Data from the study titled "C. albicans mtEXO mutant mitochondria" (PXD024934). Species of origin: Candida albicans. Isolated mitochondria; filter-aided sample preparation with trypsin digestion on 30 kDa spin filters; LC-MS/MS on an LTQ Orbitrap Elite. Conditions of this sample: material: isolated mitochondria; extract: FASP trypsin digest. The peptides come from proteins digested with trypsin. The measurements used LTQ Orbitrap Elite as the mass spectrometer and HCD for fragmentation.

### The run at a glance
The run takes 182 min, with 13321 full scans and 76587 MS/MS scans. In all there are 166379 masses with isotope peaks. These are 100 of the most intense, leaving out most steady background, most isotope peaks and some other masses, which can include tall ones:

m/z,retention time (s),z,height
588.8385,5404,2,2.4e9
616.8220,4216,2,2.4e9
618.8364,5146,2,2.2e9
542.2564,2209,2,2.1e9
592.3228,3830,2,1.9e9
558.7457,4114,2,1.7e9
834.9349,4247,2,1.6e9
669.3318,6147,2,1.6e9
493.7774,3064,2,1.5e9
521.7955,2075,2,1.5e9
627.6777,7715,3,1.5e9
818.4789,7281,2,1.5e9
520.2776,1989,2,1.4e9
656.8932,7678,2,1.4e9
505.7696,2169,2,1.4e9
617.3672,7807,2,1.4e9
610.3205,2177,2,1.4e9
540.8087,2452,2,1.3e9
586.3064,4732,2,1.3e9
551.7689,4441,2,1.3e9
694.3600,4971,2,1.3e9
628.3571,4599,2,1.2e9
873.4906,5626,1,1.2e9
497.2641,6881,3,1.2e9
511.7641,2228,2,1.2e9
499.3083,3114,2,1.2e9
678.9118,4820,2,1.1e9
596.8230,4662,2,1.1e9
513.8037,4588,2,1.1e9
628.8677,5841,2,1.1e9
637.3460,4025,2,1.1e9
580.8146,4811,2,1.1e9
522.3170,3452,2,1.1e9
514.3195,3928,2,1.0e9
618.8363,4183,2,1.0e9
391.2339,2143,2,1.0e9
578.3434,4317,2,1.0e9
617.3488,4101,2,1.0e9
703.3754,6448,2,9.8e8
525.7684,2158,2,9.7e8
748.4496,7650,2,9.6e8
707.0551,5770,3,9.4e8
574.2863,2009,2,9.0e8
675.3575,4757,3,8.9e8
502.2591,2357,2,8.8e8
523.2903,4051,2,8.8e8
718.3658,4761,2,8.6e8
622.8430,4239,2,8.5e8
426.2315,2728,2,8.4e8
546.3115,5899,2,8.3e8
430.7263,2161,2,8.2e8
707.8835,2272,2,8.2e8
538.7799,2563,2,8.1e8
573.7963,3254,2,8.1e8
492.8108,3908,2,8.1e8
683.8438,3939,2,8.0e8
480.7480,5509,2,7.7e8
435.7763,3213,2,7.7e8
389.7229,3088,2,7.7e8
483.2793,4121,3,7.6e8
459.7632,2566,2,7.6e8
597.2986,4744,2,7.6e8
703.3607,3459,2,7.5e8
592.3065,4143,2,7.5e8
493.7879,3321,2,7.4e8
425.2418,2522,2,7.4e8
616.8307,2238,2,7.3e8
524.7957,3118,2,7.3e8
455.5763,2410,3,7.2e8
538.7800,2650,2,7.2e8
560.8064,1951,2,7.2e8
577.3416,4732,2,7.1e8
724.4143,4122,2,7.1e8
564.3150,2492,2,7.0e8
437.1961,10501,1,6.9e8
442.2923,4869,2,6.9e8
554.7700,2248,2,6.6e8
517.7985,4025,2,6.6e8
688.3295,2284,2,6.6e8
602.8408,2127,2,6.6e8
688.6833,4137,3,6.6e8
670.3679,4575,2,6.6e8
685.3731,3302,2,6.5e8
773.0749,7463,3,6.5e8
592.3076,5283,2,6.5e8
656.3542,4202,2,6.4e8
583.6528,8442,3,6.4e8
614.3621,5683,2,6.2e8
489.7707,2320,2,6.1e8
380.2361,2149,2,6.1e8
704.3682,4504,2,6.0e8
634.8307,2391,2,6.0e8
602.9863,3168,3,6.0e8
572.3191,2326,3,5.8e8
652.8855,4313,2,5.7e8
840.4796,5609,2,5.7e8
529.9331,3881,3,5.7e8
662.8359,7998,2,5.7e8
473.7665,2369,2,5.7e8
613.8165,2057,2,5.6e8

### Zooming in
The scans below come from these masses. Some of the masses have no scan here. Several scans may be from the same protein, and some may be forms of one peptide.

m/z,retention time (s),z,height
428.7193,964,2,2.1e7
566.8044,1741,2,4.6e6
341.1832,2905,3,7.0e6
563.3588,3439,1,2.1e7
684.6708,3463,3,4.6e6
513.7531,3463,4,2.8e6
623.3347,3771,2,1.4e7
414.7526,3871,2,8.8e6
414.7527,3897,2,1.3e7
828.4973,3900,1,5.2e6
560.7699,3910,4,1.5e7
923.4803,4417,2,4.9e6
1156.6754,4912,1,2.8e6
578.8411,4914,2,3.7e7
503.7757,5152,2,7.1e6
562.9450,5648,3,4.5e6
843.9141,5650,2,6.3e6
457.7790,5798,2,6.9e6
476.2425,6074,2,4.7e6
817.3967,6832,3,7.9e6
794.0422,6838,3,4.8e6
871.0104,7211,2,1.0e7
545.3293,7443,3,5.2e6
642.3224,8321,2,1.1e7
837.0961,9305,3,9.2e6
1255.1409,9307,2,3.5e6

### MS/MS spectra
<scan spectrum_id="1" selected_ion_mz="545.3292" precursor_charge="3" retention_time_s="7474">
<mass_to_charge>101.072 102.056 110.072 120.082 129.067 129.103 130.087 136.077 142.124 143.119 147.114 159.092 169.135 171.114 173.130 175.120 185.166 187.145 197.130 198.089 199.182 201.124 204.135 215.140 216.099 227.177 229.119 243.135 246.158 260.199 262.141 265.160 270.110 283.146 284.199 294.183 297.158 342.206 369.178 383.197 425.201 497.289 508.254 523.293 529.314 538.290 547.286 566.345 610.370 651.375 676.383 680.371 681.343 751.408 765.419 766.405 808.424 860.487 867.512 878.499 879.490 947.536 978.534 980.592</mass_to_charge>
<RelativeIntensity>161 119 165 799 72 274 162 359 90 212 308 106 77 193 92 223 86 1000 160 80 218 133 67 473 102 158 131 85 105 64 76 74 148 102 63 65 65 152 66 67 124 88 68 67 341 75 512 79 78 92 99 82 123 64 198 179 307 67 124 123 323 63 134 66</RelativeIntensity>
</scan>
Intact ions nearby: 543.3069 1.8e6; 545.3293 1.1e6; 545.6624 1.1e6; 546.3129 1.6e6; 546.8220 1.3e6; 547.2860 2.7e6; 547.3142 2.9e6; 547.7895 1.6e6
Best candidate: QEGLIIISGIIHNVK, probability 0.90
Protein: Acyl-CoA desaturase (OLE1, Q5A747)
Marked peaks: {"101.072": "a1+", "102.056": "Imm-E", "110.072": "Imm-H", "129.103": "y1-H2O+", "130.087": "y1-NH3+", "147.114": "y1+", "497.289": "y4+", "523.293": "b5-H2O+", "610.370": "y5+", "867.512": "y8+", "980.592": "y9+"}

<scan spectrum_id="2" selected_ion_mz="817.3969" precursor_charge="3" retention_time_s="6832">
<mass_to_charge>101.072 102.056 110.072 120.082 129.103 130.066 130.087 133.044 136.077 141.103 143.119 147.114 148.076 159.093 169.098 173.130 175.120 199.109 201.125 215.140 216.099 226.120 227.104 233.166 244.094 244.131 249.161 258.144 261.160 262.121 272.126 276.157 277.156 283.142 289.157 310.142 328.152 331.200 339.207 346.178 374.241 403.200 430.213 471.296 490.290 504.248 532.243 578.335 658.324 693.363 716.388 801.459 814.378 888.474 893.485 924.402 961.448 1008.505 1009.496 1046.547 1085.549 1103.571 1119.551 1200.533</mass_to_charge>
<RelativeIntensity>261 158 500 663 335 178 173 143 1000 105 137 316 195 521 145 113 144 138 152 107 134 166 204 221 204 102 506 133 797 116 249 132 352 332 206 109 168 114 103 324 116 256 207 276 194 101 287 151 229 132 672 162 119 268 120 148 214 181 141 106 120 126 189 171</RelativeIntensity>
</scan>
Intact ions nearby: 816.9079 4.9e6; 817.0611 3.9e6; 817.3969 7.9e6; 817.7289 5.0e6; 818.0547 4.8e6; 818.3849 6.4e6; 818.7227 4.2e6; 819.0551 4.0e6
Best candidate: YLVNGAHDSNELQDSLDGFINK at M+1, probability 0.90
Protein: Translation initiation factor eIF5 (TIF5, A0A1D8PNF5)
Marked peaks: {"101.072": "Imm-Q", "102.056": "Imm-E", "110.072": "Imm-H", "120.082": "Imm-F", "129.103": "y1-H2O+", "130.087": "y1-NH3+", "136.077": "Imm-Y", "147.114": "y1+", "244.131": "y2-NH3+", "249.161": "a2+", "261.160": "y2+", "277.156": "b2+", "374.241": "y3+", "578.335": "y5+", "693.363": "y6+", "893.485": "y8+", "1008.505": "y9+", "1119.551": "y10-NH3+", "1200.533": "b11+"}

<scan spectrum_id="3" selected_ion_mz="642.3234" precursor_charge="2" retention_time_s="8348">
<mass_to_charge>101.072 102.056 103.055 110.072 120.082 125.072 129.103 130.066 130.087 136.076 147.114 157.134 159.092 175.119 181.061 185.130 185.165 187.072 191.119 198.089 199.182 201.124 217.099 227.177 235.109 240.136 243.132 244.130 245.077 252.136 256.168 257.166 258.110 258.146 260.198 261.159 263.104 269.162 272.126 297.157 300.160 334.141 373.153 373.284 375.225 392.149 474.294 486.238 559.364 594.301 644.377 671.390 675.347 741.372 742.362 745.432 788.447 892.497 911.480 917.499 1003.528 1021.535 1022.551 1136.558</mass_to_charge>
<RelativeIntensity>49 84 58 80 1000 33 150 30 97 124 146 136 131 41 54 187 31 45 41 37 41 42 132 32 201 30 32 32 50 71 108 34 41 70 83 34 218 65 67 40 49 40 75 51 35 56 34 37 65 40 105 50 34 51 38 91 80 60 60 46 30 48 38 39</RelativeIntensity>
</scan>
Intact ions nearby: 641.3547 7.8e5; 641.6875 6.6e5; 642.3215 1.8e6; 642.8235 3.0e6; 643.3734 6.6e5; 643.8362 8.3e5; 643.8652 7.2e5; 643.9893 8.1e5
Best candidate: FDEFGEWLLK, probability 0.99
Protein: Translation initiation factor eIF5 (TIF5, A0A1D8PNF5)
Marked peaks: {"102.056": "Imm-E", "120.082": "Imm-F", "129.103": "y1-H2O+", "130.087": "y1-NH3+", "147.114": "y1+", "159.092": "Imm-W", "187.072": "int. GE", "199.182": "int. LL-CO", "227.177": "int. LL", "235.109": "a2+", "245.077": "int. DE", "260.198": "y2+", "263.104": "b2+", "334.141": "int. EFG", "373.153": "int. GEW", "373.284": "y3+", "392.149": "b3+", "486.238": "int. GEWL", "559.364": "y4+", "745.432": "y6+", "892.497": "y7+", "1003.528": "y8-H2O+", "1021.535": "y8+", "1136.558": "y9+"}

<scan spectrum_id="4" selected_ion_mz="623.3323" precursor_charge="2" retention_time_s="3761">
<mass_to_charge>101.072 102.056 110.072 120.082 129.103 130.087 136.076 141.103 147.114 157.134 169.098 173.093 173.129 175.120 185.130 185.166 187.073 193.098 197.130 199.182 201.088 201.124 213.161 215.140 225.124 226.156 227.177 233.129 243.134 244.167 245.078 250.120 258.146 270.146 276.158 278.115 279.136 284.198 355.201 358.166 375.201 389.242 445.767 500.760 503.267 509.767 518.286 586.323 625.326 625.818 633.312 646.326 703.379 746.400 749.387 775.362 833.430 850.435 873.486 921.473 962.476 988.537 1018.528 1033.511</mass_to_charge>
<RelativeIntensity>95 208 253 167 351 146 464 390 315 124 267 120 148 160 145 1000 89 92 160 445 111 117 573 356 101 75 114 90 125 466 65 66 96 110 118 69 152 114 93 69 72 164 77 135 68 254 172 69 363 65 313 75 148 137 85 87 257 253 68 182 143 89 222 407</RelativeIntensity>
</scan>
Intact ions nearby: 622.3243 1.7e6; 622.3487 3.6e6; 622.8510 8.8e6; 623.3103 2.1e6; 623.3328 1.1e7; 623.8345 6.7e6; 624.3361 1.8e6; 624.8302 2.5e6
Best candidate: ELEGLSLQNNK at M+1, probability 0.85
Protein: Translation initiation factor eIF5 (TIF5, A0A1D8PNF5)
Marked peaks: {"101.072": "Imm-Q", "102.056": "a1+", "129.103": "y1-H2O+", "130.087": "y1-NH3+", "147.114": "y1+", "215.140": "a2+", "225.124": "b2-H2O+", "243.134": "b2+", "375.201": "y3+", "503.267": "y4+", "703.379": "y6+", "873.486": "y8+"}

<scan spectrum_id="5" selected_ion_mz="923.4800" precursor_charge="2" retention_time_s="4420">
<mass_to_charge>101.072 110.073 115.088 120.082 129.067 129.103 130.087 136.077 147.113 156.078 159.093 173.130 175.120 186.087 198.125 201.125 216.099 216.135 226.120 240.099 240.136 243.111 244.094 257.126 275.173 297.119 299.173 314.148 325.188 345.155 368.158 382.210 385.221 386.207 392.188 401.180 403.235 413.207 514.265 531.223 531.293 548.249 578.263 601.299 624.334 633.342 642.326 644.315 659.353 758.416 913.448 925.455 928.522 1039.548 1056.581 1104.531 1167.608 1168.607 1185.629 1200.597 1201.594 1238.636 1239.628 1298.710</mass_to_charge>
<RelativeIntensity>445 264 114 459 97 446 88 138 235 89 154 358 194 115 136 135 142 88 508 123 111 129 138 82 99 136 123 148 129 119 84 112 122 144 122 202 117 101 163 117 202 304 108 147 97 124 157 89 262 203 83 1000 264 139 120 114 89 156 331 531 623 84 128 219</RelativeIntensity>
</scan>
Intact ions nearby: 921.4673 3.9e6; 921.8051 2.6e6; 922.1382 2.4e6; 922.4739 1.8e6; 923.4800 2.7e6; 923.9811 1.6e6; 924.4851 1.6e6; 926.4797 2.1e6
Best candidate: FSQNAIEQGLVQQQQK, probability 0.99
Protein: Acyl-CoA desaturase (OLE1, Q5A747)
Marked peaks: {"101.072": "Imm-Q", "120.082": "Imm-F", "129.103": "y1-H2O+", "130.087": "y1-NH3+", "147.113": "y1+", "275.173": "y2+", "299.173": "int. NAI", "314.148": "int. QNA", "345.155": "b3-H2O+", "385.221": "y3-H2O+", "386.207": "y3-NH3+", "401.180": "int. SQNA", "403.235": "y3+", "514.265": "y4-NH3+", "531.223": "b5-NH3+", "531.293": "y4+", "548.249": "b5+", "642.326": "y5-NH3+", "644.315": "b6-NH3+", "659.353": "y5+", "758.416": "y6+", "928.522": "y8+", "1039.548": "y9-NH3+", "1056.581": "y9+", "1167.608": "y10-H2O+", "1168.607": "y10-NH3+", "1185.629": "y10+", "1298.710": "y11+"}

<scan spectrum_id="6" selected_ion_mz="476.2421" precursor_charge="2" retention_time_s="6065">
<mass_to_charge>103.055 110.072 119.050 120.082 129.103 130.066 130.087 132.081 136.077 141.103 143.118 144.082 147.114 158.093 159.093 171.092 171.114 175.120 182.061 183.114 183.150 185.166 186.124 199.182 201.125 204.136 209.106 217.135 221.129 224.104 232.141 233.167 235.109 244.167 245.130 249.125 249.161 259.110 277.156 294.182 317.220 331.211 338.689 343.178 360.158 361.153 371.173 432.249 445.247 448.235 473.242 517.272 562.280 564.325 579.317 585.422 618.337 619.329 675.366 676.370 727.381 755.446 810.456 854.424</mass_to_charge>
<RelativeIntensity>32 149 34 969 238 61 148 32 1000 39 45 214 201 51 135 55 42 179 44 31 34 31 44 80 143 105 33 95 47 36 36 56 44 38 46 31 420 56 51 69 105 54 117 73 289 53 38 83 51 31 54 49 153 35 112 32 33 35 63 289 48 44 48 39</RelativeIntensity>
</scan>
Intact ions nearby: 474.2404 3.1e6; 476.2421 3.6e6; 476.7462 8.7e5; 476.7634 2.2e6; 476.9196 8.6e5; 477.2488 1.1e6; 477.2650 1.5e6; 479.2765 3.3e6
Best candidate: (ac)-SFINIC(cam)R, probability 0.98
Protein: Translation initiation factor eIF5 (TIF5, A0A1D8PNF5)
Marked peaks: {"120.082": "Imm-F", "158.093": "y1-NH3+", "175.120": "y1+", "249.125": "a2+", "259.110": "b2-H2O+", "448.235": "y3+", "562.280": "y4+", "675.366": "y5+"}

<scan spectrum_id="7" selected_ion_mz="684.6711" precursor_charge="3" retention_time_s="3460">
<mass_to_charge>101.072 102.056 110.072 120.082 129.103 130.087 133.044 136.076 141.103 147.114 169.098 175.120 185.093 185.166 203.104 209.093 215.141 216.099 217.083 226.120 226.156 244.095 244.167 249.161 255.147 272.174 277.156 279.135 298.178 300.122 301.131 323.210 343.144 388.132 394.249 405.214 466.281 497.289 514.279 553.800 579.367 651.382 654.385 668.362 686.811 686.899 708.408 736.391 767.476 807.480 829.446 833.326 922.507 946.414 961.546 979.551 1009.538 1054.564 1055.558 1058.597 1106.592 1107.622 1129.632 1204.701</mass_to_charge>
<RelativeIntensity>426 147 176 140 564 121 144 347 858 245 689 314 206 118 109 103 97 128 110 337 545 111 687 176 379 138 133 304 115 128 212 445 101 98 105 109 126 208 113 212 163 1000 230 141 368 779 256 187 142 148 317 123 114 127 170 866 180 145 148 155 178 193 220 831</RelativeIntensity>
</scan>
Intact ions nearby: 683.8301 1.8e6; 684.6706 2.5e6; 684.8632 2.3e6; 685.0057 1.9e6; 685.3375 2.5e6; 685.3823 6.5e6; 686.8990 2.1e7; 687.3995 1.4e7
Best candidate: ESNGSKDDLPSDVEIYKR, probability 0.90
Protein: Translation initiation factor eIF5 (TIF5, A0A1D8PNF5)
Marked peaks: {"102.056": "a1+", "136.076": "Imm-Y", "175.120": "y1+", "217.083": "b2+", "466.281": "y3+", "553.800": "y9++", "579.367": "y4+", "708.408": "y5+", "807.480": "y6+", "833.326": "b8+", "922.507": "y7+", "946.414": "b9+", "1009.538": "y8+", "1106.592": "y9+"}

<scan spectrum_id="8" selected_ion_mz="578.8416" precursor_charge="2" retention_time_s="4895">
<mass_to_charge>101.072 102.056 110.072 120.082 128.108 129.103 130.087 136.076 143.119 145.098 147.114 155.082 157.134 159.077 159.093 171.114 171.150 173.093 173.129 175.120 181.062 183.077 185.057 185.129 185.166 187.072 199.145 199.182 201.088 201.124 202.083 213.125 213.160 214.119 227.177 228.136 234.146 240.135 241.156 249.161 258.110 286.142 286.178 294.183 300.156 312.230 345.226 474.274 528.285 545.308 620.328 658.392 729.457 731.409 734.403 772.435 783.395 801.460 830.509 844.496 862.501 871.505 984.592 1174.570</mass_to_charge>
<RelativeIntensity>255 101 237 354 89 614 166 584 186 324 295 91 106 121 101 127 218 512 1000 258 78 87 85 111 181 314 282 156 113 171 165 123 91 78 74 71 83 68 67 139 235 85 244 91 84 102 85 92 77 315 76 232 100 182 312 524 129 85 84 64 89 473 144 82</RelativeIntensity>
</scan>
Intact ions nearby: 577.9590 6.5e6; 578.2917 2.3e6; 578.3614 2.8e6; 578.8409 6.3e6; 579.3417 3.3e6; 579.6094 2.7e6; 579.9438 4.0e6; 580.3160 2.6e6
Best candidate: TAIVNLAEVAR, probability 0.99
Protein: Translation initiation factor eIF5 (TIF5, A0A1D8PNF5)
Marked peaks: {"102.056": "Imm-E", "145.098": "a2+", "155.082": "b2-H2O+", "173.093": "b2+", "175.120": "y1+", "286.178": "b3+", "300.156": "int. AEV", "345.226": "y3+", "474.274": "y4+", "528.285": "y5-NH3+", "545.308": "y5+", "658.392": "y6+", "772.435": "y7+", "871.505": "y8+", "984.592": "y9+"}

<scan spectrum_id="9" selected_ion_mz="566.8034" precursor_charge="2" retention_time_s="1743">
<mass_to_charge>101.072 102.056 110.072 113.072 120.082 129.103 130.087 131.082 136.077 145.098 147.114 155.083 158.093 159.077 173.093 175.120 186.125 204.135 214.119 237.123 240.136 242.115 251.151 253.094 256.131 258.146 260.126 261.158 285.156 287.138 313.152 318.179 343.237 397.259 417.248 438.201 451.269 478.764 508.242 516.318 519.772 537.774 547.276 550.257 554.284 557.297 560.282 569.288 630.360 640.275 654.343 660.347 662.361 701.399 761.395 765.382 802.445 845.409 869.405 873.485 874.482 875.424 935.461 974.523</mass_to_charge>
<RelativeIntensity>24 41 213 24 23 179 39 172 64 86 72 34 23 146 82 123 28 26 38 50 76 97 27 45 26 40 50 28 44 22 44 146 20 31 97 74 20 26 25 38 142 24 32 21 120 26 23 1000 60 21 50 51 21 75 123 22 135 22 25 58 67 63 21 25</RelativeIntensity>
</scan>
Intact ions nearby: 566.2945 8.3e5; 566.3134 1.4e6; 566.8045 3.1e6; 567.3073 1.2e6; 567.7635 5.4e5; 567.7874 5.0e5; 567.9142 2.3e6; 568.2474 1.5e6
Best candidate: SATATANVVGGGK, probability 0.99
Protein: Translation initiation factor eIF5 (TIF5, A0A1D8PNF5)
Marked peaks: {"129.103": "y1-H2O+", "130.087": "y1-NH3+", "131.082": "a2+", "147.114": "y1+", "159.077": "b2+", "186.125": "y2-H2O+", "204.135": "y2+", "214.119": "int. VGG", "242.115": "b3-H2O+", "260.126": "b3+", "261.158": "y3+", "285.156": "int. ANV", "287.138": "int. TAN", "313.152": "b4-H2O+", "318.179": "y4+", "417.248": "y5+", "478.764": "y11-H2O++", "516.318": "y6+", "630.360": "y7+", "701.399": "y8+", "802.445": "y9+", "873.485": "y10+", "974.523": "y11+"}

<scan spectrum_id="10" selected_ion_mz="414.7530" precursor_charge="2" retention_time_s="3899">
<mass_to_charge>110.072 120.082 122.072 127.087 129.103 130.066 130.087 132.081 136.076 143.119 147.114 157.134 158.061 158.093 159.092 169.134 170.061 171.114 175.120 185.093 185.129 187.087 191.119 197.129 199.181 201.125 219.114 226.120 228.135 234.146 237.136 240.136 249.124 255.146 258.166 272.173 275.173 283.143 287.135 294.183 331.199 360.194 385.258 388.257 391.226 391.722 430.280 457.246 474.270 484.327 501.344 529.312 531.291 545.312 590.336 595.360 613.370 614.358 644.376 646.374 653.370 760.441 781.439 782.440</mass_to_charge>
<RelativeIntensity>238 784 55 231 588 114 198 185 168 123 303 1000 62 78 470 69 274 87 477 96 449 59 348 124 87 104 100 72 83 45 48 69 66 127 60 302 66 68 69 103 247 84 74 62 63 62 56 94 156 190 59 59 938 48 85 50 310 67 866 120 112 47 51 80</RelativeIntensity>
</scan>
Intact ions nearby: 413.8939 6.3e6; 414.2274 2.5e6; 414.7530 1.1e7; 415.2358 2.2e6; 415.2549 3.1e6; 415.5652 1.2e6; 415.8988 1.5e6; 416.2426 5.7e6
Best candidate: ALLGGLER, probability 0.99
Protein: Translation initiation factor eIF5 (TIF5, A0A1D8PNF5)
Marked peaks: {"157.134": "a2+", "158.093": "y1-NH3+", "175.120": "y1+", "185.129": "b2+", "228.135": "int. LGG", "287.135": "y2-NH3+", "457.246": "y4-NH3+", "474.270": "y4+", "531.291": "y5+", "644.376": "y6+"}

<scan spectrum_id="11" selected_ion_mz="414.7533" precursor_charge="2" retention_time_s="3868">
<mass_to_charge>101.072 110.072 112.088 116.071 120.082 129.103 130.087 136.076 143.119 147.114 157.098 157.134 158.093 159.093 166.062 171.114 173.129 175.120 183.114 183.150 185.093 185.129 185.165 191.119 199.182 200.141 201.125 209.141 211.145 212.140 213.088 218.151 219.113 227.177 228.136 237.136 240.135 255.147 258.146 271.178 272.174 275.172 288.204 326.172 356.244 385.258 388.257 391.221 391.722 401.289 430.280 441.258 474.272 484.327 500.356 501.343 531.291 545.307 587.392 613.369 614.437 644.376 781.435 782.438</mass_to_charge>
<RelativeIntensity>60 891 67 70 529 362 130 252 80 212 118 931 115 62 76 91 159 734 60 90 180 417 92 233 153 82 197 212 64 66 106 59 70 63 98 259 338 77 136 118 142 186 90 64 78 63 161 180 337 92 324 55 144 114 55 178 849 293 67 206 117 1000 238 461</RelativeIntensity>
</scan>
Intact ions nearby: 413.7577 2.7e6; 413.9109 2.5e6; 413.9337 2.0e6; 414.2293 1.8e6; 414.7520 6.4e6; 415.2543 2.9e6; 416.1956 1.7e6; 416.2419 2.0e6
The same precursor as scan 10. Recurring here: that scan's b2+, y1+, y4+, y5+ and y6+.
Best candidate: ALLGGLER, probability 0.98
Protein: Translation initiation factor eIF5 (TIF5, A0A1D8PNF5)
Marked peaks: {"112.088": "Imm-R-NH3", "157.134": "a2+", "158.093": "y1-NH3+", "175.120": "y1+", "185.129": "b2+", "228.136": "int. LGG", "474.272": "y4+", "531.291": "y5+", "644.376": "y6+"}

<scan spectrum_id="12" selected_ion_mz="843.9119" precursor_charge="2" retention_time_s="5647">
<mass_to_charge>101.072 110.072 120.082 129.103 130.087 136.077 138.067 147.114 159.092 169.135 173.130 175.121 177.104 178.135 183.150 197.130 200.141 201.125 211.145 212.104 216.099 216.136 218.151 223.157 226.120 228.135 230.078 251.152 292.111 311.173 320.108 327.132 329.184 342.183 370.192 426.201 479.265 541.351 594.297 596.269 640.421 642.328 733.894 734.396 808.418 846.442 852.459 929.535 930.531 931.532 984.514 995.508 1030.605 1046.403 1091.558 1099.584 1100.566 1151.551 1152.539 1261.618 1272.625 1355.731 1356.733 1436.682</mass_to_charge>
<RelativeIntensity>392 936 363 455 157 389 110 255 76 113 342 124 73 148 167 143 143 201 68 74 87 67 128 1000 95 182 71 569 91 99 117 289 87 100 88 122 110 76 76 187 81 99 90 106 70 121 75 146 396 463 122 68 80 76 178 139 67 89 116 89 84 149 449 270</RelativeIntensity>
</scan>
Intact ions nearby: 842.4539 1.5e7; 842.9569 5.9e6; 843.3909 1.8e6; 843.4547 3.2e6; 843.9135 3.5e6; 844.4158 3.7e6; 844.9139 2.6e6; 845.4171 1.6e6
Best candidate: HISEEPWTLDNFAK, probability 0.99
Protein: Acyl-CoA desaturase (OLE1, Q5A747)
Marked peaks: {"110.072": "Imm-H", "120.082": "Imm-F", "129.103": "y1-H2O+", "130.087": "y1-NH3+", "147.114": "y1+", "159.092": "Imm-W", "200.141": "y2-H2O+", "201.125": "y2-NH3+", "218.151": "y2+", "223.157": "a2+", "251.152": "b2+", "479.265": "y4+", "594.297": "y5+", "596.269": "b5+", "808.418": "y7+", "1091.558": "y9+", "1436.682": "y12+"}
Further peaks fit a co-eluting peptide: QREDLPIAAYDPIYC(cam)SNQSC(cam)K (3+, m/z 843.39): b5+ 642.328, b7+ 852.459, y8+ 1046.403, b11+ 1272.625

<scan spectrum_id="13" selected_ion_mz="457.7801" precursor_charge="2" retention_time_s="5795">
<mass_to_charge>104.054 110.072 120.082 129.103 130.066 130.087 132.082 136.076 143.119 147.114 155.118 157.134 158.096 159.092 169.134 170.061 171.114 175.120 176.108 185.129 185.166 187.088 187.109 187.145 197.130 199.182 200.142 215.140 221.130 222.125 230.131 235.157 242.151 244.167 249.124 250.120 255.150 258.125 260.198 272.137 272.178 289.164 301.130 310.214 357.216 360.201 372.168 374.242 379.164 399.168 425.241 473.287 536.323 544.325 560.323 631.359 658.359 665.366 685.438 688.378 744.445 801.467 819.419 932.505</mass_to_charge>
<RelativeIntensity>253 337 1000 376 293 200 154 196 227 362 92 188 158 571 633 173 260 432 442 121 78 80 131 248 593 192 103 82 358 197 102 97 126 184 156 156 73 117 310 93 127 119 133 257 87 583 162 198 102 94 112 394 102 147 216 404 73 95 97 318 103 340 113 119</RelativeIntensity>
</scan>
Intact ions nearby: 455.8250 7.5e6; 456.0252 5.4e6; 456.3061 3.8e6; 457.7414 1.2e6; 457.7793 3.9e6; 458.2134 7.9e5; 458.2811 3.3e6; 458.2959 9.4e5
Best candidate: LGLAWNLK, probability 0.99
Protein: Acyl-CoA desaturase (OLE1, Q5A747)
Marked peaks: {"129.103": "y1-H2O+", "130.087": "y1-NH3+", "143.119": "a2+", "147.114": "y1+", "159.092": "Imm-W", "171.114": "b2+", "242.151": "int. GLA", "260.198": "y2+", "357.216": "y3-NH3+", "372.168": "int. AWN", "374.242": "y3+", "560.323": "y4+", "631.359": "y5+", "744.445": "y6+", "801.467": "y7+"}

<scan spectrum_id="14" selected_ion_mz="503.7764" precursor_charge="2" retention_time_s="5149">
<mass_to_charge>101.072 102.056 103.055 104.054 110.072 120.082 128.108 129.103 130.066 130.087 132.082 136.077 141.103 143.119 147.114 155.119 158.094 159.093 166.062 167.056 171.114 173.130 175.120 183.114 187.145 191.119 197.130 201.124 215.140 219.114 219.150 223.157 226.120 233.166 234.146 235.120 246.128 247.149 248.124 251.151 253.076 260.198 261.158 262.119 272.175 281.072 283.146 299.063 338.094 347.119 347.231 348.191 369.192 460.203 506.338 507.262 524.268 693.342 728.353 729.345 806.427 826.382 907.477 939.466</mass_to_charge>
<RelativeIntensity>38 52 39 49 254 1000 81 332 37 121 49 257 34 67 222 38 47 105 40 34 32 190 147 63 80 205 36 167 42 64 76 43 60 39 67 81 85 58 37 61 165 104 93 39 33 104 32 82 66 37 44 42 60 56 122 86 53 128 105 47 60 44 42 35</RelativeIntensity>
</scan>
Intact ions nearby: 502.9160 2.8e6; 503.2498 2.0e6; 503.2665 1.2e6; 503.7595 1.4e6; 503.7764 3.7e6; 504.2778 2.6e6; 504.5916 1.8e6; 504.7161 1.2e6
Best candidate: VTIWC(cam)LSK, probability 0.99
Protein: Acyl-CoA desaturase (OLE1, Q5A747)
Marked peaks: {"129.103": "y1-H2O+", "130.087": "y1-NH3+", "147.114": "y1+", "159.093": "Imm-W", "173.130": "a2+", "183.114": "b2-H2O+", "201.124": "b2+", "234.146": "y2+", "347.231": "y3+", "460.203": "int. IWC(cam)", "507.262": "y4+", "693.342": "y5+", "806.427": "y6+", "907.477": "y7+"}

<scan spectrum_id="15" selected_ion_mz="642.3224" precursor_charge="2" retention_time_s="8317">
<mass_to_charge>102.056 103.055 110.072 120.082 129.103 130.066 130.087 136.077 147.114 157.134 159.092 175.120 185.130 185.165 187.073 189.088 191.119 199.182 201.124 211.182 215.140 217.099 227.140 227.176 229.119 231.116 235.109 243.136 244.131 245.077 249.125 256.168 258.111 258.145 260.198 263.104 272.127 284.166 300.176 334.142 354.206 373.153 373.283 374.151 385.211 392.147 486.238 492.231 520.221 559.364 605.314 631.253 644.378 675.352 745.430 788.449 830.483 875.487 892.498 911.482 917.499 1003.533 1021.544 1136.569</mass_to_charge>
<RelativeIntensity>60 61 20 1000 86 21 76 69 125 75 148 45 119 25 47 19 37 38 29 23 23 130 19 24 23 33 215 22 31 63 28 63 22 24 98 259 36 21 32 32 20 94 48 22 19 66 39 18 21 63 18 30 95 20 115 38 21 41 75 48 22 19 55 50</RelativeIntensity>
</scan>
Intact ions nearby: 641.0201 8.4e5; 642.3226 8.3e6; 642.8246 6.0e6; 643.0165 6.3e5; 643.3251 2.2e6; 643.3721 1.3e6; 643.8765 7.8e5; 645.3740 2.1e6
The same precursor as scan 3. The peaks in common include that scan's y1+, y2+, y3+, y4+, y6+, y7+, y8+ and y9+.
Best candidate: FDEFGEWLLK, probability 0.99
Protein: Translation initiation factor eIF5 (TIF5, A0A1D8PNF5)
Marked peaks: {"102.056": "Imm-E", "120.082": "Imm-F", "129.103": "y1-H2O+", "130.087": "y1-NH3+", "147.114": "y1+", "159.092": "Imm-W", "187.073": "int. GE", "199.182": "int. LL-CO", "227.176": "int. LL", "235.109": "a2+", "245.077": "int. DE", "260.198": "y2+", "263.104": "b2+", "334.142": "int. EFG", "373.153": "int. GEW", "373.283": "y3+", "392.147": "b3+", "486.238": "int. GEWL", "520.221": "int. FGEW", "559.364": "y4+", "745.430": "y6+", "892.498": "y7+", "1003.533": "y8-H2O+", "1021.544": "y8+", "1136.569": "y9+"}

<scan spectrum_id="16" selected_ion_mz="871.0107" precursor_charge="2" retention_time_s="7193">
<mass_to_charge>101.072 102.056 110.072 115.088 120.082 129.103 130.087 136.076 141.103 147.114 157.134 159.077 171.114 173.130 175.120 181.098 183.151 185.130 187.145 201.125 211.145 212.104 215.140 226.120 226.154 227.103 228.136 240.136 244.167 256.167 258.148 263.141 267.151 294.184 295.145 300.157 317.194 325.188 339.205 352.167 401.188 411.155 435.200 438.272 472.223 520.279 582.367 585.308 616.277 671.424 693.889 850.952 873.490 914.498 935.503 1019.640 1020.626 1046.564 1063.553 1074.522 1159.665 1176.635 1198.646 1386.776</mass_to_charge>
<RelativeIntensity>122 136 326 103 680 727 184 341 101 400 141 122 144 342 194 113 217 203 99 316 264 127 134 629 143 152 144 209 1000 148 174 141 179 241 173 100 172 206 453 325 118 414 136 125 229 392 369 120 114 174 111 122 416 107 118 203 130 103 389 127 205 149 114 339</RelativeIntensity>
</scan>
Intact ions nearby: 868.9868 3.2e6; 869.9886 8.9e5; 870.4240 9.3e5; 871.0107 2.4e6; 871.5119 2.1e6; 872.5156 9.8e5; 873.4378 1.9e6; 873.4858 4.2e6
Best candidate: FFGLEKPNLIPQIPK, probability 0.99
Protein: Translation initiation factor eIF5 (TIF5, A0A1D8PNF5)
Marked peaks: {"101.072": "Imm-Q", "102.056": "Imm-E", "120.082": "Imm-F", "129.103": "y1-H2O+", "130.087": "y1-NH3+", "147.114": "y1+", "244.167": "y2+", "267.151": "a2+", "295.145": "b2+", "300.157": "int. GLE", "325.188": "int. PNL", "339.205": "int. IPQ", "352.167": "b3+", "438.272": "int. PNLI", "582.367": "y5+", "1019.640": "y9+", "1046.564": "b9+", "1159.665": "b10+"}

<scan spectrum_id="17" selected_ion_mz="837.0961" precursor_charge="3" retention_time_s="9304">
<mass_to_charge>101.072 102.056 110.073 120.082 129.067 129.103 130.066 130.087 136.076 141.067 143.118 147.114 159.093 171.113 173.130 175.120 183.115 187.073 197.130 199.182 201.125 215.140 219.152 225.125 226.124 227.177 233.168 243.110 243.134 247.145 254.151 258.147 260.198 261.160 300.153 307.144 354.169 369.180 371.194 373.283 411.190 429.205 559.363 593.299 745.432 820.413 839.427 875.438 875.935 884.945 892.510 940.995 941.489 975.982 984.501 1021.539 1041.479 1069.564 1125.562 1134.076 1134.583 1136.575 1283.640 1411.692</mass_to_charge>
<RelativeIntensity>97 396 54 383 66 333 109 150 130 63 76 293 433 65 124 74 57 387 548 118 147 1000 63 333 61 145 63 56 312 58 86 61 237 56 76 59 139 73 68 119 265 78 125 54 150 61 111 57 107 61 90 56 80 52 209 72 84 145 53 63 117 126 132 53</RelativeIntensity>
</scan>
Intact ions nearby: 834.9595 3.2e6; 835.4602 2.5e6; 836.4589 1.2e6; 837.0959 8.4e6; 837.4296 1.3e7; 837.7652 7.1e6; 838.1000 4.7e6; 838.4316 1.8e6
Relative to scan 3, this peptide measures about 1225.63 Da heavier. Recurring here: that scan's y1+, y2+, y3+, y4+, y6+, y7+, y8+ and y9+.
Best candidate: ELEGLSLQNNKFDEFGEWLLK, probability 0.99
Protein: Translation initiation factor eIF5 (TIF5, A0A1D8PNF5)
Marked peaks: {"101.072": "Imm-Q", "102.056": "a1+", "120.082": "Imm-F", "129.103": "y1-H2O+", "130.087": "y1-NH3+", "143.118": "int. GL-CO", "147.114": "y1+", "159.093": "Imm-W", "171.113": "int. GL", "173.130": "int. LS-CO", "183.115": "int. LS-H2O", "187.073": "int. EG", "199.182": "int. LL-CO", "201.125": "int. LS", "215.140": "a2+", "225.125": "b2-H2O+", "227.177": "int. LL", "243.110": "int. QN", "243.134": "b2+", "258.147": "int. GLS", "260.198": "y2+", "354.169": "b3-H2O+", "373.283": "y3+", "411.190": "b4-H2O+", "429.205": "b4+", "559.363": "y4+", "745.432": "y6+", "820.413": "y13++", "875.438": "y14-H2O++", "875.935": "y14-NH3++", "892.510": "y7+", "940.995": "y15++", "941.489": "y15++ iso1", "975.982": "y16-NH3++", "984.501": "b9+", "1021.539": "y8+", "1069.564": "y18++", "1125.562": "y19-NH3++", "1134.076": "y19++", "1134.583": "y19++ iso1", "1136.575": "y9+", "1283.640": "y10+"}

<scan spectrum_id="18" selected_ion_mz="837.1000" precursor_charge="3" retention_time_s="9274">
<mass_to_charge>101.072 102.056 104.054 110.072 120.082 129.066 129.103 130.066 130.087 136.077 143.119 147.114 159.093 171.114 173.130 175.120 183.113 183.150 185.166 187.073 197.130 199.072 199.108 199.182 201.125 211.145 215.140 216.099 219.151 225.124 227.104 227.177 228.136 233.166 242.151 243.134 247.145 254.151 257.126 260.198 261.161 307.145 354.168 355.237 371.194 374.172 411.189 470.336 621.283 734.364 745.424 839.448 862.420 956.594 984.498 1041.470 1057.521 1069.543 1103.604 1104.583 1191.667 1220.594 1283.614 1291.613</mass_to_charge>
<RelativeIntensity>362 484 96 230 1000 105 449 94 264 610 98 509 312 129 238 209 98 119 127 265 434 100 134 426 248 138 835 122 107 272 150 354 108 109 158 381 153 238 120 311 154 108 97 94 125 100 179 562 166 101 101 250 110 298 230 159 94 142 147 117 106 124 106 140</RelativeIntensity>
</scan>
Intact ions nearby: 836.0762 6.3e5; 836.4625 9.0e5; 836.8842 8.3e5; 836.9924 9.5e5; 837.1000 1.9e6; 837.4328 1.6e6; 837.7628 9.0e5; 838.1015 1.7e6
Same precursor as scan 17. Shared peaks include that scan's b2+, b9+, y1+, y2+, y6+, y10+ and y18++.
Best candidate: ELEGLSLQNNKFDEFGEWLLK, probability 0.90
Protein: Translation initiation factor eIF5 (TIF5, A0A1D8PNF5)
Marked peaks: {"101.072": "Imm-Q", "102.056": "a1+", "120.082": "Imm-F", "129.103": "y1-H2O+", "130.087": "y1-NH3+", "147.114": "y1+", "159.093": "Imm-W", "215.140": "a2+", "225.124": "b2-H2O+", "243.134": "b2+", "260.198": "y2+", "354.168": "b3-H2O+", "411.189": "b4-H2O+", "745.424": "y6+", "984.498": "b9+", "1069.543": "y18++", "1283.614": "y10+"}

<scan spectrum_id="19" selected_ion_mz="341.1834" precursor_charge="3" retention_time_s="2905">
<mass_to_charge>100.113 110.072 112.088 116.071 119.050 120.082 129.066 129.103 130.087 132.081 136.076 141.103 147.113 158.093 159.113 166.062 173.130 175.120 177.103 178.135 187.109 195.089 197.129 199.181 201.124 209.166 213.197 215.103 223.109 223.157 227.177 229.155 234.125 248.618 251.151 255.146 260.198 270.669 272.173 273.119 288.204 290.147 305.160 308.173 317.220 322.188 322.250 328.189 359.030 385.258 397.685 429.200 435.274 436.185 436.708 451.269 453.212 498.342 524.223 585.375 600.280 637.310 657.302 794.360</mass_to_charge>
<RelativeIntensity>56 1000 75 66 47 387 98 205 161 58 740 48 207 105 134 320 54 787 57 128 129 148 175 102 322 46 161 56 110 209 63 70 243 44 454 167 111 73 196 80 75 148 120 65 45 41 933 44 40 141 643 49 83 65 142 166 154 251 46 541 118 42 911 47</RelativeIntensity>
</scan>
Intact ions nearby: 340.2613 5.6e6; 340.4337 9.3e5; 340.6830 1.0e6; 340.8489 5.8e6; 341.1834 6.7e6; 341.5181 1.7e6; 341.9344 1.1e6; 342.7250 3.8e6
Best candidate: ILHGFYDR at M+1, probability 0.99
Protein: Translation initiation factor eIF5 (TIF5, A0A1D8PNF5)
Marked peaks: {"110.072": "Imm-H", "112.088": "Imm-R-NH3", "120.082": "Imm-F", "136.076": "Imm-Y", "158.093": "y1-NH3+", "175.120": "y1+", "195.089": "int. HG", "199.181": "a2+", "209.166": "b2-H2O+", "223.157": "int. LH-CO", "227.177": "b2+", "251.151": "int. LH", "273.119": "y2-NH3+", "290.147": "y2+", "308.173": "int. LHG", "397.685": "y6++", "436.185": "y3-NH3+", "453.212": "y3+", "600.280": "y4+", "657.302": "y5+", "794.360": "y6+"}

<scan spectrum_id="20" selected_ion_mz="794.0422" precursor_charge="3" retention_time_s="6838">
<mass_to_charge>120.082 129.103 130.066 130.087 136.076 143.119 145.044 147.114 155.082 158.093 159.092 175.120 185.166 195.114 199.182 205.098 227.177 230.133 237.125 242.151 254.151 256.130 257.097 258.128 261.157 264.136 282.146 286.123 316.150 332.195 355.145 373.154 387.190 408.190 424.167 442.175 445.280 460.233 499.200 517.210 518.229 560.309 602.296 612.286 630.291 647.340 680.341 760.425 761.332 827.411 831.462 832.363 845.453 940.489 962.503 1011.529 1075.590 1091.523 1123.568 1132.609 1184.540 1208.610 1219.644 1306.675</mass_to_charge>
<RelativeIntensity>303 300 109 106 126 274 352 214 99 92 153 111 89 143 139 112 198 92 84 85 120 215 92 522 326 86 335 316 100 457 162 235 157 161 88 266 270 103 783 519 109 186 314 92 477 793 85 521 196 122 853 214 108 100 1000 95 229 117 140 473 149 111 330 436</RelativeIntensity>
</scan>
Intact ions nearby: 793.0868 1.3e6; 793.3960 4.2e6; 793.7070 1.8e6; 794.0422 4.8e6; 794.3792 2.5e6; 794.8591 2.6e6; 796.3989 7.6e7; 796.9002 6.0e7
Best candidate: AMEIKDDEWAVDMSQEAIAAR at M+1, probability 0.35
Protein: Translation initiation factor eIF5 (TIF5, A0A1D8PNF5), if the peptide is right
Marked peaks: {"158.093": "y1-NH3+", "159.092": "Imm-W", "175.120": "y1+", "845.453": "y8+", "1091.523": "y10+"}

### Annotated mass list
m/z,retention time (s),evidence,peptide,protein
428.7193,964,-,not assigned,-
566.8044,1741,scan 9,SATATANVVGGGK,TIF5
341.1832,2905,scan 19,ILHGFYDR at M+1,TIF5
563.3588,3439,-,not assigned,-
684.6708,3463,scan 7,ESNGSKDDLPSDVEIYKR,TIF5
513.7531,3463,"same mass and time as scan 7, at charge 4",ESNGSKDDLPSDVEIYKR,TIF5
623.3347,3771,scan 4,ELEGLSLQNNK at M+1,TIF5
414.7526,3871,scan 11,ALLGGLER,TIF5
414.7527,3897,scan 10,ALLGGLER,TIF5
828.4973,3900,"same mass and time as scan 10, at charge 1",ALLGGLER,TIF5
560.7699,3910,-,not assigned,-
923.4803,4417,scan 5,FSQNAIEQGLVQQQQK,OLE1
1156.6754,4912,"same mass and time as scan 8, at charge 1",TAIVNLAEVAR,TIF5
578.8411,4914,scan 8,TAIVNLAEVAR,TIF5
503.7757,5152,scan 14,VTIWC(cam)LSK,OLE1
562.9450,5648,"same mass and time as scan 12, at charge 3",HISEEPWTLDNFAK,OLE1
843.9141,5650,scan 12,HISEEPWTLDNFAK,OLE1
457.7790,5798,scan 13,LGLAWNLK,OLE1
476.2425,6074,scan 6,(ac)-SFINIC(cam)R,TIF5
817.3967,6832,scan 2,YLVNGAHDSNELQDSLDGFINK at M+1,TIF5
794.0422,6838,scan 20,AMEIKDDEWAVDMSQEAIAAR at M+1 (only a guess),"TIF5, if the peptide is right"
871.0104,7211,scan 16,FFGLEKPNLIPQIPK,TIF5
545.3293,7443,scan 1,QEGLIIISGIIHNVK,OLE1
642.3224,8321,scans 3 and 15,FDEFGEWLLK,TIF5
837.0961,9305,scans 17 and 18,ELEGLSLQNNKFDEFGEWLLK,TIF5
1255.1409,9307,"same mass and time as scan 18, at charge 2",ELEGLSLQNNKFDEFGEWLLK,TIF5

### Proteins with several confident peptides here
- Scans 1, 5, 12, 13 and 14: 5 peptides of Acyl-CoA desaturase (OLE1, Q5A747). These scans cover residues 76-89, 337-352, 354-369 and 401-415 of its 486 residues.
- Scans 2, 3, 4, 6, 7, 8, 9, 10, 11, 15, 16, 17, 18 and 19: 11 peptides of Translation initiation factor eIF5 (TIF5, A0A1D8PNF5). These scans cover residues 2-8, 35-45, 73-94, 152-164, 250-288 and 337-367 of its 420 residues. Scan 20 may belong here too.